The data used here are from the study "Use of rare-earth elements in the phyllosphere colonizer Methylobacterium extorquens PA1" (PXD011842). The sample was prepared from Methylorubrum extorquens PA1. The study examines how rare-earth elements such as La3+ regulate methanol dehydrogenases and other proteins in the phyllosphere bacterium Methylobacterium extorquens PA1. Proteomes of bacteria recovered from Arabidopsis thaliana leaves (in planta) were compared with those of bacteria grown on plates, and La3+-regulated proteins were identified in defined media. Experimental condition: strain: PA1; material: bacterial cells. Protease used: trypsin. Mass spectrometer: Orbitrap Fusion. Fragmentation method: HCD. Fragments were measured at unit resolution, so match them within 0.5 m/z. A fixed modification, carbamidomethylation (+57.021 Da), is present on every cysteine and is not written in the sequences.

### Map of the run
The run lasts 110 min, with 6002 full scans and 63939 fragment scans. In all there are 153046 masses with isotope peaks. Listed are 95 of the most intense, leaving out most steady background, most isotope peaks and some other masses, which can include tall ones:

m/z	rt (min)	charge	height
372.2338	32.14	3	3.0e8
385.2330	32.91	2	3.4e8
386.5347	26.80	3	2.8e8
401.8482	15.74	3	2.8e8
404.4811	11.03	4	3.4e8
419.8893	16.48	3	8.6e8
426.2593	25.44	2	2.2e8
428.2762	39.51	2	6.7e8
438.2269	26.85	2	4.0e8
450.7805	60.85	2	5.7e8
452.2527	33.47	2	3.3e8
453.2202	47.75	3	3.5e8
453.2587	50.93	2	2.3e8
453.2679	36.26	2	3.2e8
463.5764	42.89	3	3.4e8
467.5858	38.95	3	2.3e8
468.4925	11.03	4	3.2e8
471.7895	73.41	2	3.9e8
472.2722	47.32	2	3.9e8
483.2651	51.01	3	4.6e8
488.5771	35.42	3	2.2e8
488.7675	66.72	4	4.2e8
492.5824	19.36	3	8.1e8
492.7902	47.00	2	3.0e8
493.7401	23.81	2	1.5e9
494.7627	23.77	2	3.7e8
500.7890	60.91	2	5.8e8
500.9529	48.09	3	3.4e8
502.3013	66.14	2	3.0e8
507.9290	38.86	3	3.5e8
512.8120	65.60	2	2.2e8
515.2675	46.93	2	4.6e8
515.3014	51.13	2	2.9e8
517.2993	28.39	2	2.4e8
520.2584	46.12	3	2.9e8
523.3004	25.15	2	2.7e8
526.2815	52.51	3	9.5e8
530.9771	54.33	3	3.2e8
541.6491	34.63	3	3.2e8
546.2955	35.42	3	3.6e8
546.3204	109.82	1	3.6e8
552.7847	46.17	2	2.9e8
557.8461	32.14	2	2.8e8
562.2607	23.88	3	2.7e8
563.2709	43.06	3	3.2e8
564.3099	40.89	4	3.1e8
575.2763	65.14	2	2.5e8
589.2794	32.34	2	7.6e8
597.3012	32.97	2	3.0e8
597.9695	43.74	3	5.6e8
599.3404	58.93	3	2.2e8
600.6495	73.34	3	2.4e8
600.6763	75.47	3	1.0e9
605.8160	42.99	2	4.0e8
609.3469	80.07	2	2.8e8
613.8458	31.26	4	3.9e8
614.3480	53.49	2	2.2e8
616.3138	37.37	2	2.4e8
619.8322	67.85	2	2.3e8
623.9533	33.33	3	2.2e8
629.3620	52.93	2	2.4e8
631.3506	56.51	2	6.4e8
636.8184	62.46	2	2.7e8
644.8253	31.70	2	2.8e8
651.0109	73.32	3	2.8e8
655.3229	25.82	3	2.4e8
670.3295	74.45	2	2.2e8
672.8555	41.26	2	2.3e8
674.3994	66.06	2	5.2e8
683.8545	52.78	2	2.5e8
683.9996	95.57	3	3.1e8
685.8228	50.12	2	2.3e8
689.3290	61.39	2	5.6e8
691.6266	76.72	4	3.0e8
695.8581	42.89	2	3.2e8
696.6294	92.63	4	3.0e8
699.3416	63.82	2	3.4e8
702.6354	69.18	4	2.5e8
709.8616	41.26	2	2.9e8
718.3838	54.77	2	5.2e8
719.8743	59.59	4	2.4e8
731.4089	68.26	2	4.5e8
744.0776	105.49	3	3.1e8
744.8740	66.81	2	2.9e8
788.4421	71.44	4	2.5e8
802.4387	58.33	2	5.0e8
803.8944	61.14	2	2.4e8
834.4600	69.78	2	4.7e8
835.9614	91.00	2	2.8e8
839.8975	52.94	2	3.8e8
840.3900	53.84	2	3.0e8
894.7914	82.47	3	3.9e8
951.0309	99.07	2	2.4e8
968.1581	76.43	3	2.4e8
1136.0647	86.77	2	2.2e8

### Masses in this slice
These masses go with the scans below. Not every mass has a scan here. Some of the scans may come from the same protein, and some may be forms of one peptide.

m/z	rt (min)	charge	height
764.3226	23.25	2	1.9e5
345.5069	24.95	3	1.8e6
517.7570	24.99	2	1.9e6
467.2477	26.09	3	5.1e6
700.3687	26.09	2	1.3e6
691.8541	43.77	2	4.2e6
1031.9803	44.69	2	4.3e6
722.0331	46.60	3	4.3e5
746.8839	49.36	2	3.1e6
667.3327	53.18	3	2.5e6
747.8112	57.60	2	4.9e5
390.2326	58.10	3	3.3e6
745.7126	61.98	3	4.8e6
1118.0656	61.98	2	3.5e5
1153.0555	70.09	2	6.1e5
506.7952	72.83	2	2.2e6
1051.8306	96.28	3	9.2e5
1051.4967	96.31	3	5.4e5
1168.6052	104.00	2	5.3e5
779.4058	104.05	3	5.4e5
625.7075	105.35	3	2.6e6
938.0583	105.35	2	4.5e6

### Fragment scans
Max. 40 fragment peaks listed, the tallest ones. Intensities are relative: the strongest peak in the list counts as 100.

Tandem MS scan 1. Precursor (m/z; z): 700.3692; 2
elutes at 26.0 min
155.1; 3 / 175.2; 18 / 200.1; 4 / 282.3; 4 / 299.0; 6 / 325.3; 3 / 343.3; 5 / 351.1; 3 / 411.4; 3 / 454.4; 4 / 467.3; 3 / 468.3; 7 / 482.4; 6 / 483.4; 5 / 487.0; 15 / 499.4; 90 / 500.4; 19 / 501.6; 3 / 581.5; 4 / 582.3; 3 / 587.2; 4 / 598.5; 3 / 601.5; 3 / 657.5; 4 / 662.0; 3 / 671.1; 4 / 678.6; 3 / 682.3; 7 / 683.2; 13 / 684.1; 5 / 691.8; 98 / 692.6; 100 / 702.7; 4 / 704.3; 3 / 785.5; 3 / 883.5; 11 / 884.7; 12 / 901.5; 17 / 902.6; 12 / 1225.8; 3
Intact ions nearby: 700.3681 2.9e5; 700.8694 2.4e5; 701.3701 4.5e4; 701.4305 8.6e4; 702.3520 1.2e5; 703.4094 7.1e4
Candidate peptides:
* QAVEGLTSDPARR (near certain, 99%)
Ions assigned: 691.8 [parent-H2O(2+)]; 499.4 [y4]; 500.4 [y4 13C]; 175.2 [y1]; 901.5 [b9]; 487.0 [y9(2+)]; 902.6 [b9 13C]; 884.7 [b9-NH3]; 883.5 [b9-H2O]; 682.3 [b7-NH3]; 468.3 [b5-NH3]; 482.4 [y4-NH3]; 581.5 [b6-NH3]; 282.3 [b3-NH3]; 200.1 [b2]; 785.5 [y7-NH3]; 1225.8 [b12]; 467.3 [b5-H2O]; 598.5 [b6]; 411.4 [b4-NH3]

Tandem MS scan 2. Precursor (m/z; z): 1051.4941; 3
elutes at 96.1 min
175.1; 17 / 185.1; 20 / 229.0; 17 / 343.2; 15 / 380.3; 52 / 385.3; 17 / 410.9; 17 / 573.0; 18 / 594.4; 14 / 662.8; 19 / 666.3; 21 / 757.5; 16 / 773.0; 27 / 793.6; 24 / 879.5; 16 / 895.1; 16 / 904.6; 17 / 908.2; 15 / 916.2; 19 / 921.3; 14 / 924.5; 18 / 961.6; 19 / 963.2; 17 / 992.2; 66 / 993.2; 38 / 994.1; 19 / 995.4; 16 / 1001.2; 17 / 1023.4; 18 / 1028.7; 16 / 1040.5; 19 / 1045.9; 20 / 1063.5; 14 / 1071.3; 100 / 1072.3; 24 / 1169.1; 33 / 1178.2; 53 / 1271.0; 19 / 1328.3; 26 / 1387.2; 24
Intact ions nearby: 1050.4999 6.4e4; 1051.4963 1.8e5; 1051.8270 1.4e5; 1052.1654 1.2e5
Candidate peptides:
* ALAQNNWDVGTPAYQAANAAMKDMMTAAAR (very likely, 90%)
Ions assigned: 1071.3 [y21(2+)]; 992.2 [y19(2+)]; 1178.2 [y23(2+)]; 1169.1 [y23-H2O(2+)]; 1328.3 [y25(2+)]; 185.1 [b2]; 1271.0 [y24(2+)]; 229.0 [y2-NH3]; 175.1 [y1]; 908.2 [y17(2+)]; 594.4 [b6-H2O]

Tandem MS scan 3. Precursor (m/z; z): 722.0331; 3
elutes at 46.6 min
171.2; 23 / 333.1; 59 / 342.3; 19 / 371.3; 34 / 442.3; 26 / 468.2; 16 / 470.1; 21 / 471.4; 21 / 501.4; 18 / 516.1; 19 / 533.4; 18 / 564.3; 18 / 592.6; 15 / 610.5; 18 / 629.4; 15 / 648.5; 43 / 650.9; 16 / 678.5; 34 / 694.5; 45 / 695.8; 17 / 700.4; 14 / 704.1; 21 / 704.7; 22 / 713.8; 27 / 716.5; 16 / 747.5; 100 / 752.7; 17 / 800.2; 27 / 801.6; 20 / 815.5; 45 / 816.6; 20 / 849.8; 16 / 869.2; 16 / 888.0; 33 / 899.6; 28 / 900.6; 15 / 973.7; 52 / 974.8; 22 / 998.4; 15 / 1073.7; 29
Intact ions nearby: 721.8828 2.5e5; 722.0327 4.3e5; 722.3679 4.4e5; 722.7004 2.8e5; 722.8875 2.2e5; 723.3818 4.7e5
Candidate peptides:
* AVEESRGAVSTGSSVVDSLGTR (very likely, 90%)
Ions assigned: 747.5 [y7]; 333.1 [y3]; 648.5 [y6]; 899.6 [b9]; 171.2 [b2]; 533.4 [y5]; 650.9 [b14-H2O(2+)]; 900.6 [b9 13C]; 700.4 [b15-H2O(2+)]

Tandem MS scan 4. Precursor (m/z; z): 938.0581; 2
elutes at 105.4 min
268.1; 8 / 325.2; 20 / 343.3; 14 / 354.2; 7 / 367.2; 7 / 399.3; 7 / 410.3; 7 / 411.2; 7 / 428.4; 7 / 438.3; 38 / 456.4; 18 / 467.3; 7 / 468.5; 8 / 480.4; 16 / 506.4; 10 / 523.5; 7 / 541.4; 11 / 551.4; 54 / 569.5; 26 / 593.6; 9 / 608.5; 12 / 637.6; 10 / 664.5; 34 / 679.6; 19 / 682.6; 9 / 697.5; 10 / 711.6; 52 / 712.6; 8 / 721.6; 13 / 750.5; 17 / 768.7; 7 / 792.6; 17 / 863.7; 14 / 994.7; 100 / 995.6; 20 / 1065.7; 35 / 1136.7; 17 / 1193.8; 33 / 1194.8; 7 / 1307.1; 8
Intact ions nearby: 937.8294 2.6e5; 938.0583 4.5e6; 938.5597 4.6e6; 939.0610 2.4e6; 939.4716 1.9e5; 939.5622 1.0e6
Candidate peptides:
* GLATILLGAAPADPAAAILR (very likely, 90%)
Ions assigned: 994.7 [y10]; 551.4 [b6-H2O]; 711.6 [y7]; 438.3 [b5-H2O]; 1065.7 [y11]; 664.5 [b7-H2O]; 1193.8 [y13]; 569.5 [b6]; 325.2 [b4-H2O]; 995.6 [y10 13C]; 456.4 [b5]; 1136.7 [y12]; 792.6 [b9-H2O]; 343.3 [b4]; 863.7 [b10-H2O]; 721.6 [b8-H2O]; 541.4 [a6]; 682.6 [b7]; 712.6 [y7 13C]; 1194.8 [y13 13C]; 428.4 [a5]

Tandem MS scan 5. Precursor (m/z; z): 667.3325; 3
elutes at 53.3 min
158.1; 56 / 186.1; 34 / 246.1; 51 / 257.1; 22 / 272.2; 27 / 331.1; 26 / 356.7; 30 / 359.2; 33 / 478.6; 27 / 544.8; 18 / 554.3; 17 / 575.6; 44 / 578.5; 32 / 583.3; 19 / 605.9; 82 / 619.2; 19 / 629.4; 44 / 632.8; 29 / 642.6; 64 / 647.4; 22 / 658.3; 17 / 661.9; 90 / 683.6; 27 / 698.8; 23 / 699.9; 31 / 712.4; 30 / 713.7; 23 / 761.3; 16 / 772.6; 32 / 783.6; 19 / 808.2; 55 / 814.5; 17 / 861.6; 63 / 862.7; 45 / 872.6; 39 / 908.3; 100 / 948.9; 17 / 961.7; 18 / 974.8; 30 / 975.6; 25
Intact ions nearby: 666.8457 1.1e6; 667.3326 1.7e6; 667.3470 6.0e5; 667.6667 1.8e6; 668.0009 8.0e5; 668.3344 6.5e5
Candidate peptides:
* NAAEAFLKAEATAHAEAER (near certain, 99%)
Ions assigned: 908.3 [y17(2+)]; 605.9 [y17(3+)]; 642.6 [y12(2+)]; 158.1 [a2]; 808.2 [y15(2+)]; 629.4 [y18(3+)]; 575.6 [y5]; 872.6 [y16(2+)]; 186.1 [b2]; 772.6 [y14(2+)]; 578.5 [y11(2+)]; 712.4 [y6]; 478.6 [y9(2+)]; 698.8 [y13(2+)]; 257.1 [b3]; 783.6 [y7]

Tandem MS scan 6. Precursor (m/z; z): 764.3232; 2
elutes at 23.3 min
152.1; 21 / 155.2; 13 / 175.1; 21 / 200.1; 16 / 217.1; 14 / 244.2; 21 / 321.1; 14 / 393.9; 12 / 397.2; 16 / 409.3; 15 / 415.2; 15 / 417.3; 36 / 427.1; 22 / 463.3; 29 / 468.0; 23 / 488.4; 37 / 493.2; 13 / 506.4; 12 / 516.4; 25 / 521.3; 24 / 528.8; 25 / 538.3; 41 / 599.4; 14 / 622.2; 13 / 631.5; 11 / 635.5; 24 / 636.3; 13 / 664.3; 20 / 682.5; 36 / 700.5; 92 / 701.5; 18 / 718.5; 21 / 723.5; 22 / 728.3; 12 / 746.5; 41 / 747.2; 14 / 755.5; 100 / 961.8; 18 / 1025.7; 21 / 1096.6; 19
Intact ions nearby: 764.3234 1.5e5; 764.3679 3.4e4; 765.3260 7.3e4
Candidate peptides:
* QAMTACM(ox)SDVGNAR (near certain, 99%)
Ions assigned: 755.5 [parent-H2O(2+)]; 700.5 [y13(2+)]; 417.3 [y4]; 516.4 [y5]; 175.1 [y1]; 718.5 [y7]; 1096.6 [y10]; 200.1 [b2]; 415.2 [b4-NH3]; 599.4 [y11(2+)]; 631.5 [y6]

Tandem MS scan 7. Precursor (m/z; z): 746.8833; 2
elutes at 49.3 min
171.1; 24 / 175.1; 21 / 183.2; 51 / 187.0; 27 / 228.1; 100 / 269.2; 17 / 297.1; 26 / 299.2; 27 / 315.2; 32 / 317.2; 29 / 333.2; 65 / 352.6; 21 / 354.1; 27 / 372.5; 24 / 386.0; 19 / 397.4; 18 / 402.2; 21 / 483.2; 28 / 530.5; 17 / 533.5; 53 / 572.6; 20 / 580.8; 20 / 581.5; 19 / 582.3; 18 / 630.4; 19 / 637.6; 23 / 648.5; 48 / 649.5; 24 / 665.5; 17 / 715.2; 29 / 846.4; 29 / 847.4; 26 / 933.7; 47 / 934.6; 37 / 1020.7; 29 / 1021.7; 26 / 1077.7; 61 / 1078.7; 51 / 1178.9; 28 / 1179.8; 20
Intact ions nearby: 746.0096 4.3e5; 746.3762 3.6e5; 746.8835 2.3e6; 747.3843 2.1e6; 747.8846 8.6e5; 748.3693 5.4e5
Compared with scan 3, this peptide measures about 671.33 Da lighter. Recurring here: that scan's y3, y5 and y6. Shifted by that mass: scan 3's b9 to 228.1 (b3 here).
Candidate peptides:
* GAVSTGSSVVDSLGTR (near certain, 99%)
Ions assigned: 228.1 [b3]; 333.2 [y3]; 1077.7 [y11]; 533.5 [y5]; 1078.7 [y11 13C]; 648.5 [y6]; 933.7 [y9]; 315.2 [b4]; 846.4 [y8]; 1020.7 [y10]; 1178.9 [y12]; 297.1 [b4-H2O]; 649.5 [y6 13C]; 175.1 [y1]; 1179.8 [y12 13C]; 630.4 [y6-H2O]

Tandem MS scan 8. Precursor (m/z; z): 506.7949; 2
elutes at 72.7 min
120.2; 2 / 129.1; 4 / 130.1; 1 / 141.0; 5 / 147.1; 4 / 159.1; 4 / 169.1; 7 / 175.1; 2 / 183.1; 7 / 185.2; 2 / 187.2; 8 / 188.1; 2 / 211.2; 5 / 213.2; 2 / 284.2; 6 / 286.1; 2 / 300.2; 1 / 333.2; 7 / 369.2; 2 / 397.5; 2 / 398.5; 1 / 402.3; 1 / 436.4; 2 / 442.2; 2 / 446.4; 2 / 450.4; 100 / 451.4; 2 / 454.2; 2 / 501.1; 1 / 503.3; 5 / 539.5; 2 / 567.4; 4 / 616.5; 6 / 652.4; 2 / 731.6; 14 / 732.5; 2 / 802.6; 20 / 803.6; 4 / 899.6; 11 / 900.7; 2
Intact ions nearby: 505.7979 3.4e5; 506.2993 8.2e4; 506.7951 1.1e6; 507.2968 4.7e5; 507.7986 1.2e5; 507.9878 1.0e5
Candidate peptides:
* LPADLGLWK (near certain, 99%)
Ions assigned: 450.4 [y8(2+)]; 802.6 [y7]; 731.6 [y6]; 899.6 [y8]; 333.2 [y2]; 183.1 [a2]; 616.5 [y5]; 503.3 [y4]; 211.2 [b2]; 159.1 [imm. W]; 803.6 [y7 13C]; 567.4 [b6]; 446.4 [y3]; 732.5 [y6 13C]; 397.5 [b4]; 900.7 [y8 13C]; 369.2 [a4]

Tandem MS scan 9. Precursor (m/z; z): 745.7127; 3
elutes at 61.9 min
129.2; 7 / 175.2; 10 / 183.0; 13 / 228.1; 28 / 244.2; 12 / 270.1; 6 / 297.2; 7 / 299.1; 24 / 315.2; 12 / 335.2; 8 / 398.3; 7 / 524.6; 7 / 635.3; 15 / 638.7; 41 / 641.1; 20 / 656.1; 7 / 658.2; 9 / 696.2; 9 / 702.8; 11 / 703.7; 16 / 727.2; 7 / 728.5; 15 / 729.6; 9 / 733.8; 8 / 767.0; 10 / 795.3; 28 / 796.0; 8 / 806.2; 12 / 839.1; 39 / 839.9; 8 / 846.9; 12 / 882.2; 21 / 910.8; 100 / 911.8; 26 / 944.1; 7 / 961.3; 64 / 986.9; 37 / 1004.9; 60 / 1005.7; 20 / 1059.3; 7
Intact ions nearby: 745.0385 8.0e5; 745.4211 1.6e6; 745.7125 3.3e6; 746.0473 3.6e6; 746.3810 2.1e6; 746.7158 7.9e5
Against scan 7, this peptide measures about 742.36 Da heavier. The peaks in common include scan 7's b3, b4 and y1.
Candidate peptides:
* GAVSTGSSVVDSLGTRVESAAER (very likely, 90%)
Ions assigned: 910.8 [y18(2+)]; 961.3 [y19(2+)]; 1004.9 [y20(2+)]; 638.7 [y12(2+)]; 228.1 [b3]; 795.3 [y15(2+)]; 882.2 [y17(2+)]; 641.1 [y19(3+)]; 728.5 [b9-H2O]; 315.2 [b4]; 175.2 [y1]; 696.2 [y13(2+)]; 398.3 [b5-H2O]; 129.2 [b2]; 297.2 [b4-H2O]

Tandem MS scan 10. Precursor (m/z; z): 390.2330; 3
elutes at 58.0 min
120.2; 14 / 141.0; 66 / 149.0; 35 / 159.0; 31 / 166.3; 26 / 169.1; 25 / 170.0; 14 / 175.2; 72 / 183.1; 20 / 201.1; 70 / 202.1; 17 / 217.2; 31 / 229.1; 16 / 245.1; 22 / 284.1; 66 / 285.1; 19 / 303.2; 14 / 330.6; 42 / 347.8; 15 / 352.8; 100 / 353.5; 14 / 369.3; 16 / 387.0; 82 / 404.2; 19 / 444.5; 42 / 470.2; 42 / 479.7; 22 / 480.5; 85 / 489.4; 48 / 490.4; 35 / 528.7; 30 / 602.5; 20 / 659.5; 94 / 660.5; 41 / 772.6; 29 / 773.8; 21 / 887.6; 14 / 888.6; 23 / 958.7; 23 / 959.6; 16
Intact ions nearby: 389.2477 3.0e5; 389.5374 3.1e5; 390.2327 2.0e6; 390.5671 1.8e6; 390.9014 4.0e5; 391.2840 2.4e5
Against scan 8, the neutral mass is about 156.10 Da heavier. Shifted by that mass: scan 8's y2 to 489.4 (y3 here), y3 to 602.5 (y4 here), y4 to 659.5 (y5 here), y5 to 772.6 (y6 here), y6 to 887.6 (y7 here).
Candidate peptides:
* LPADLGLWKR (near certain, 99%)
Ions assigned: 352.8 [y9(3+)]; 659.5 [y5]; 387.0 [y6(2+)]; 175.2 [y1]; 284.1 [b6(2+)]; 489.4 [y3]; 444.5 [y7(2+)]; 330.6 [y5(2+)]; 660.5 [y5 13C]; 159.0 [imm. W]; 528.7 [y9(2+)]; 772.6 [y6]; 958.7 [y8]; 479.7 [y8(2+)]; 602.5 [y4]; 369.3 [a4]; 959.6 [y8 13C]; 303.2 [y2]; 887.6 [y7]

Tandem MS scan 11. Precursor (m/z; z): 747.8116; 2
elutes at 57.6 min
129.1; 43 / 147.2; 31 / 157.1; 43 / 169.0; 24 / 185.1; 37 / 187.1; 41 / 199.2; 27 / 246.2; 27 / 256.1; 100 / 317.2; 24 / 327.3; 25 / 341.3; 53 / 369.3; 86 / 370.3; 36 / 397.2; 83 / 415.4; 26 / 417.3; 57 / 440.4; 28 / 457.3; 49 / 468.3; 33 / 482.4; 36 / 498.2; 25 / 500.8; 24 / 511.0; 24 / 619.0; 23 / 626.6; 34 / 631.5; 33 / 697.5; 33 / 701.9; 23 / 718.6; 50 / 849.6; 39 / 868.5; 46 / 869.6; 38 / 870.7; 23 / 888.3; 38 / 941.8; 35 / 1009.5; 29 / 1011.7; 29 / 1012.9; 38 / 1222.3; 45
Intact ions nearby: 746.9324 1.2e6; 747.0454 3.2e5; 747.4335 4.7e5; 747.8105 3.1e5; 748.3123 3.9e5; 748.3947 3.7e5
Compared with scan 6, the neutral mass is about 33.02 Da lighter. Recurring here: scan 6's y4, y6 and y7.
Candidate peptides:
* (pyro)-QAMTACMSDVGNAR (near certain, 99%)
Ions assigned: 397.2 [b4-H2O]; 417.3 [y4]; 718.6 [y7]; 849.6 [y8]; 468.3 [b5-H2O]; 631.5 [y6]; 1009.5 [y9]; 246.2 [y2]; 415.4 [b4]

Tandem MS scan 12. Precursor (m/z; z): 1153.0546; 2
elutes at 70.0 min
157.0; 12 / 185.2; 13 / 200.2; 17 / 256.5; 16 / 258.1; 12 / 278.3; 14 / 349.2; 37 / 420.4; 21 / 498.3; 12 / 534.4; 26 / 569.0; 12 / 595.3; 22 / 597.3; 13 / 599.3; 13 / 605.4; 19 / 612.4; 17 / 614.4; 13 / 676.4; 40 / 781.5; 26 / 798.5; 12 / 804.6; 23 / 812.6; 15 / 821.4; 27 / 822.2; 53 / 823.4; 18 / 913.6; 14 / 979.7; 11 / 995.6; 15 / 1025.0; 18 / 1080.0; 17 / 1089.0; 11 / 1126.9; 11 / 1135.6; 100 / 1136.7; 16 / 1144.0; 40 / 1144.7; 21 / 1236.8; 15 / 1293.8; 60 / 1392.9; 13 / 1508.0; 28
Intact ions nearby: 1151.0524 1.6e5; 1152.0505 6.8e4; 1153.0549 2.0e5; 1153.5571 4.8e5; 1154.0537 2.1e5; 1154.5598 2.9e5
Candidate peptides:
* ALAQNNWDVGTPAYQAANAAMK (near certain, 99%)
Ions assigned: 1135.6 [y11]; 1293.8 [y13]; 1144.0 [parent-H2O(2+)]; 676.4 [y7]; 349.2 [y3]; 1508.0 [y15]; 781.5 [b7-NH3]; 534.4 [y5]; 804.6 [y8]; 595.3 [b6-NH3]; 420.4 [y4]; 605.4 [y6]; 612.4 [b6]; 256.5 [b3]; 1136.7 [y11 13C]; 1236.8 [y12]; 995.6 [b9-NH3]; 913.6 [b8]; 278.3 [y2]; 185.2 [b2]; 1392.9 [y14]; 798.5 [b7]; 498.3 [b5]

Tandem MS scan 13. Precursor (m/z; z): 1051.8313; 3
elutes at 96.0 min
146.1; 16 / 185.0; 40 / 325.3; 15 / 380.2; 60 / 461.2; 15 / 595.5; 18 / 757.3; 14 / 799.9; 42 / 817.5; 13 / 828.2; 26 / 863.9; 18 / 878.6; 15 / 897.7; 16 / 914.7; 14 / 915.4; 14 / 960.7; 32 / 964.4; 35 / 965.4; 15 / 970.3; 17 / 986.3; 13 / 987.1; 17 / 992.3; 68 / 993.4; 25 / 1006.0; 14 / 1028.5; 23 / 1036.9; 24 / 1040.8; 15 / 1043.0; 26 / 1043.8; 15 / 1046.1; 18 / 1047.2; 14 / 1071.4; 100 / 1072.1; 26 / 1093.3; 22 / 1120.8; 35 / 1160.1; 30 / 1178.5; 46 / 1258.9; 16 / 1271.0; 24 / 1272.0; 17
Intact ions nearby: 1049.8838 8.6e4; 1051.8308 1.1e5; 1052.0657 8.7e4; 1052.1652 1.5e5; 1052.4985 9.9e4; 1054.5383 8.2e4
Candidate peptides:
* ALAQNNWDVGTPAYQAANAAMKDMMTAAAR selected as M+1 (toss-up, 55%)
Ions assigned: 1071.4 [y21(2+)]; 992.3 [y19(2+)]; 1178.5 [y23(2+)]; 185.0 [b2]; 1120.8 [y22(2+)]; 1271.0 [y24(2+)]; 817.5 [y16-H2O(2+)]

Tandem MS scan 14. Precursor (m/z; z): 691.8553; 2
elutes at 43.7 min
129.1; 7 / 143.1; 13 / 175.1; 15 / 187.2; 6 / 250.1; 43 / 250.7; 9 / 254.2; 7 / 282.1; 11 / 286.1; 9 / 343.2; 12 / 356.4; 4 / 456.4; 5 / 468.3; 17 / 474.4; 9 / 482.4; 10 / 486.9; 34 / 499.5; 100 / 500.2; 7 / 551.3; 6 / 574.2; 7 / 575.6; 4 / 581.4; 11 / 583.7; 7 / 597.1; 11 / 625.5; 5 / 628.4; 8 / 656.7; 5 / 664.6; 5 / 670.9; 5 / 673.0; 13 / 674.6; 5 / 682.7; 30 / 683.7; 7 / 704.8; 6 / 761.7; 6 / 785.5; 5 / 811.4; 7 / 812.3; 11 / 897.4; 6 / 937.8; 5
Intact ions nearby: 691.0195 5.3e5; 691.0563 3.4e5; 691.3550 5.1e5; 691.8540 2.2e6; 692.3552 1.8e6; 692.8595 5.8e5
Against scan 1, this peptide measures about 17.03 Da lighter. Shared peaks include scan 1's y1, y4 and y9(2+). Moved by the same mass: scan 1's b6 to 581.4.
Candidate peptides:
* (pyro)-QAVEGLTSDPARR (near certain, 99%)
Ions assigned: 499.5 [y4]; 486.9 [y9(2+)]; 682.7 [parent-H2O(2+)]; 468.3 [b5]; 175.1 [y1]; 282.1 [b3]; 581.4 [b6]; 482.4 [y4-NH3]; 254.2 [a3]; 897.4 [y8-H2O]; 551.3 [y10(2+)]; 664.6 [b7-H2O]; 785.5 [y7-NH3]

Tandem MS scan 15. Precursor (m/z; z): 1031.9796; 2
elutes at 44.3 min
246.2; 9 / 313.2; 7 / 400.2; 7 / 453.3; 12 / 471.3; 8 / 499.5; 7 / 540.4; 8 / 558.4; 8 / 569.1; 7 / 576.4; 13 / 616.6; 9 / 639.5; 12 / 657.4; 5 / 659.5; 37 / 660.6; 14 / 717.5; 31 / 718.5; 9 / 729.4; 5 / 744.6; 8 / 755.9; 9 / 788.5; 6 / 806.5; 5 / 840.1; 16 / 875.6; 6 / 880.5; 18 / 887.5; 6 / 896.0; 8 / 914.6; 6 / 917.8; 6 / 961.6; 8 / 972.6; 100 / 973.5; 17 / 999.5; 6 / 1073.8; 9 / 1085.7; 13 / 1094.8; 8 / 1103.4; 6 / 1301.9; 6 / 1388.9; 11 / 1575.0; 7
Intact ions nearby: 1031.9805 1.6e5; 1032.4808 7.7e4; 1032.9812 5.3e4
Candidate peptides:
* TAASSASVSSEIPSAGPSDDAR (near certain, 99%)
Ions assigned: 972.6 [y10]; 717.5 [y7]; 973.5 [y10 13C]; 1085.7 [y11]; 576.4 [b7]; 1388.9 [y14]; 718.5 [y7 13C]; 246.2 [y2]; 744.6 [b9-H2O or y15(2+)]; 558.4 [b7-H2O]; 471.3 [b6-H2O]; 961.6 [b11-NH3]; 313.2 [b4-H2O]; 400.2 [b5-H2O]; 1575.0 [y16]; 1301.9 [y13]; 875.6 [y9]; 788.5 [y8]; 657.4 [b8-H2O]

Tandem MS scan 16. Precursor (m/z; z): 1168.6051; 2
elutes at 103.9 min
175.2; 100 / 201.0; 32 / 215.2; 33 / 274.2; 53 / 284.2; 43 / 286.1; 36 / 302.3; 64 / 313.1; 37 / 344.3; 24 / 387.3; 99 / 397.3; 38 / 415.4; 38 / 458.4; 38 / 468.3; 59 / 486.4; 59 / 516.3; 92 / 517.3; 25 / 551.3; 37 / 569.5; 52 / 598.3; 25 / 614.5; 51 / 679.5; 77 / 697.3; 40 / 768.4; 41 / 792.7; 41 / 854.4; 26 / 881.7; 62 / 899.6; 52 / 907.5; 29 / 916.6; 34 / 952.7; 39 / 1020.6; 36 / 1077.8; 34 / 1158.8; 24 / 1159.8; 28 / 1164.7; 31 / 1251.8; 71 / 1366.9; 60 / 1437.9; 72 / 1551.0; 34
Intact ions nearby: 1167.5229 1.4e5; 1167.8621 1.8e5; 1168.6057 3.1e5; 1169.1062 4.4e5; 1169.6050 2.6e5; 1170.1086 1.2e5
Candidate peptides:
* AETLAQTALADSSGLDLYELVR (near certain, 99%)
Ions assigned: 175.2 [y1]; 387.3 [y3]; 516.3 [y4]; 679.5 [y5]; 1437.9 [y13]; 1251.8 [y11]; 302.3 [b3]; 881.7 [b9-H2O]; 1366.9 [y12]; 468.3 [b5-H2O]; 486.4 [b5]; 274.2 [a3 or y2]; 899.6 [b9]; 614.5 [b6]; 284.2 [b3-H2O]; 792.7 [y6]; 952.7 [b10-H2O]; 397.3 [b4-H2O]; 415.4 [b4]; 458.4 [a5]; 1020.6 [y8]; 1551.0 [y14]; 1077.8 [y9]; 1164.7 [y10]; 907.5 [y7]; 1159.8 [parent-H2O(2+)]; 517.3 [y4 13C]

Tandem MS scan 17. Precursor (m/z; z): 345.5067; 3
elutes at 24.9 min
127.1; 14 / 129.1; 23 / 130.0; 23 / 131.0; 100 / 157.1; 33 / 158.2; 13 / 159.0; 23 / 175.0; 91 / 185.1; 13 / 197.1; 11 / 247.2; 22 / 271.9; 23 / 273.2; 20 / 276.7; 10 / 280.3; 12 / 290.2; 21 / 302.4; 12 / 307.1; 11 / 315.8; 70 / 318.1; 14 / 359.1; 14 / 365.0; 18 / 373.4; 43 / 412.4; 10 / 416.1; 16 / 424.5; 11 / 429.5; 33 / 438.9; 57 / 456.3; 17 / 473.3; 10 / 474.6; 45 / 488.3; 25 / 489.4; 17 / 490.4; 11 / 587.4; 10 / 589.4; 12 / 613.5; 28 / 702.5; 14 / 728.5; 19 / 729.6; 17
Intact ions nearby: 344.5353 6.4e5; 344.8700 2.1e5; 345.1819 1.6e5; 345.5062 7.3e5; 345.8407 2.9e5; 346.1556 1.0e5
Candidate peptides:
* SAMDAIRDR (near certain, 99%)
Ions assigned: 131.0 [a2]; 175.0 [y1]; 315.8 [y5(2+)]; 438.9 [y7(2+)]; 474.6 [y8(2+)]; 373.4 [y6(2+) or b7(2+)]; 157.1 [y1-H2O]; 159.0 [b2]; 290.2 [y2 or b3]; 589.4 [b6]; 280.3 [y4(2+)]

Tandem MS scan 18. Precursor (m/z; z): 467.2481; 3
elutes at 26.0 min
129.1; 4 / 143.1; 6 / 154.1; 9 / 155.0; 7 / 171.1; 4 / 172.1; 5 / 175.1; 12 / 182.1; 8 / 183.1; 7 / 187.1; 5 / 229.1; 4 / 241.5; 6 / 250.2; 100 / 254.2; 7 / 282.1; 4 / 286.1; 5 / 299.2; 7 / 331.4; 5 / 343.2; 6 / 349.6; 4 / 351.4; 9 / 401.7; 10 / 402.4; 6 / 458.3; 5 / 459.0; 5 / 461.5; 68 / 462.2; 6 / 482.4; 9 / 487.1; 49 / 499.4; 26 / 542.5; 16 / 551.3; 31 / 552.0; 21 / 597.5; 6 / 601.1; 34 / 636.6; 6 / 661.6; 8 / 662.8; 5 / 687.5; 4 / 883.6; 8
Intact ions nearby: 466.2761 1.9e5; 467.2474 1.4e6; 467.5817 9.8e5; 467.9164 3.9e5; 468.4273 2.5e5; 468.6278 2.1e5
Same neutral mass as scan 1, at another charge and at about the same time. Shared peaks include that scan's y1, y4 and y9(2+).
Candidate peptides:
* QAVEGLTSDPARR (near certain, 99%)
Ions assigned: 250.2 [y4(2+)]; 461.5 [parent-H2O(3+)]; 487.1 [y9(2+)]; 601.1 [y11(2+)]; 551.3 [y10(2+)]; 499.4 [y4]; 542.5 [y10-H2O(2+)]; 175.1 [y1]; 401.7 [y7(2+)]; 482.4 [y4-NH3]; 351.4 [y6(2+)]; 182.1 [b2-H2O]; 299.2 [b3]; 636.6 [y12(2+)]; 402.4 [y3]; 172.1 [a2]; 458.3 [y8(2+)]; 331.4 [y2]; 282.1 [b3-NH3]

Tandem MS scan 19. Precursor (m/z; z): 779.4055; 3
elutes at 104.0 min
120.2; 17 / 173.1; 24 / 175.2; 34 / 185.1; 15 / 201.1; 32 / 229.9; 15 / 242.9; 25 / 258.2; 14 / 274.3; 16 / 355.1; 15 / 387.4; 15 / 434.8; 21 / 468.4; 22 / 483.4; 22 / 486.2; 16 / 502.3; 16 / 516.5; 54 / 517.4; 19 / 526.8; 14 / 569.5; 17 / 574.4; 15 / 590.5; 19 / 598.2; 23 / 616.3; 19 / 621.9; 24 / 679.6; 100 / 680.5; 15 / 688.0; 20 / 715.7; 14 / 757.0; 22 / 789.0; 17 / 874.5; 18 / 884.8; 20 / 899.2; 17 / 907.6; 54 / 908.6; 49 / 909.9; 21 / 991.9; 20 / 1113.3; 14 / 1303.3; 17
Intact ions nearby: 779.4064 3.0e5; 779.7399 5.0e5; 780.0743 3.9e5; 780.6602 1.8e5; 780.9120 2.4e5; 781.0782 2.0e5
Same neutral mass as scan 16, at another charge and at about the same time. The peaks in common include scan 16's b5, y1, y3, y4, y5 and y7.
Candidate peptides:
* AETLAQTALADSSGLDLYELVR (very likely, 90%)
Ions assigned: 679.6 [y5]; 516.5 [y4]; 907.6 [y7]; 175.2 [y1]; 201.1 [b2]; 173.1 [a2]; 468.4 [b5-H2O]; 517.4 [y4 13C]; 274.3 [y2]; 486.2 [b5]; 680.5 [y5 13C]; 387.4 [y3]; 715.7 [b15(2+)]

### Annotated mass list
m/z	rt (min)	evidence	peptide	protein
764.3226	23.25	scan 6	QAMTACM(ox)SDVGNAR	Methyl-accepting transducer domain-containing protein (A0A2N9AQZ2)
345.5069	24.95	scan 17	SAMDAIRDR	Methyl-accepting transducer domain-containing protein (A0A2N9AQZ2)
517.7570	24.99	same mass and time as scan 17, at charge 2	SAMDAIRDR	Methyl-accepting transducer domain-containing protein (A0A2N9AQZ2)
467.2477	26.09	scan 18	QAVEGLTSDPARR	Methyl-accepting transducer domain-containing protein (A0A2N9AQZ2)
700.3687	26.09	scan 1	QAVEGLTSDPARR	Methyl-accepting transducer domain-containing protein (A0A2N9AQZ2)
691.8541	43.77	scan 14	(pyro)-QAVEGLTSDPARR	Methyl-accepting transducer domain-containing protein (A0A2N9AQZ2)
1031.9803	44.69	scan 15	TAASSASVSSEIPSAGPSDDAR	a variant or close relative of Methyl-accepting transducer domain-containing protein (A0A2N9AQZ2)
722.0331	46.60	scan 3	AVEESRGAVSTGSSVVDSLGTR	Methyl-accepting transducer domain-containing protein (A0A2N9AQZ2)
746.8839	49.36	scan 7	GAVSTGSSVVDSLGTR	Methyl-accepting transducer domain-containing protein (A0A2N9AQZ2)
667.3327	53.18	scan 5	NAAEAFLKAEATAHAEAER	Methyl-accepting transducer domain-containing protein (A0A2N9AQZ2)
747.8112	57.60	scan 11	(pyro)-QAMTACMSDVGNAR	Methyl-accepting transducer domain-containing protein (A0A2N9AQZ2)
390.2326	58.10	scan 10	LPADLGLWKR	Methyl-accepting transducer domain-containing protein (A0A2N9AQZ2)
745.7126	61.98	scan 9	GAVSTGSSVVDSLGTRVESAAER	Methyl-accepting transducer domain-containing protein (A0A2N9AQZ2)
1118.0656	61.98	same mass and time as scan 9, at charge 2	GAVSTGSSVVDSLGTRVESAAER	Methyl-accepting transducer domain-containing protein (A0A2N9AQZ2)
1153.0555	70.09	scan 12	ALAQNNWDVGTPAYQAANAAMK	Methyl-accepting transducer domain-containing protein (A0A2N9AQZ2)
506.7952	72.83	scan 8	LPADLGLWK	Methyl-accepting transducer domain-containing protein (A0A2N9AQZ2)
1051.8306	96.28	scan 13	ALAQNNWDVGTPAYQAANAAMKDMMTAAAR selected as M+1 (uncertain)	Methyl-accepting transducer domain-containing protein (A0A2N9AQZ2), if the peptide is right
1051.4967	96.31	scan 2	ALAQNNWDVGTPAYQAANAAMKDMMTAAAR	Methyl-accepting transducer domain-containing protein (A0A2N9AQZ2)
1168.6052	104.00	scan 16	AETLAQTALADSSGLDLYELVR	Methyl-accepting transducer domain-containing protein (A0A2N9AQZ2)
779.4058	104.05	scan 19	AETLAQTALADSSGLDLYELVR	Methyl-accepting transducer domain-containing protein (A0A2N9AQZ2)
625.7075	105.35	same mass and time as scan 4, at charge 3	GLATILLGAAPADPAAAILR	Methyl-accepting transducer domain-containing protein (A0A2N9AQZ2)
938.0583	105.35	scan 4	GLATILLGAAPADPAAAILR	Methyl-accepting transducer domain-containing protein (A0A2N9AQZ2)

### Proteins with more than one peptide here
- Scans 1, 2, 3, 4, 5, 6, 7, 8, 9, 10, 11, 12, 14, 15, 16, 17, 18 and 19: 14 peptides of Methyl-accepting transducer domain-containing protein (TK0001_3164, A0A2N9AQZ2, Methylorubrum extorquens) or of its close relatives. Scan 13 may belong here too.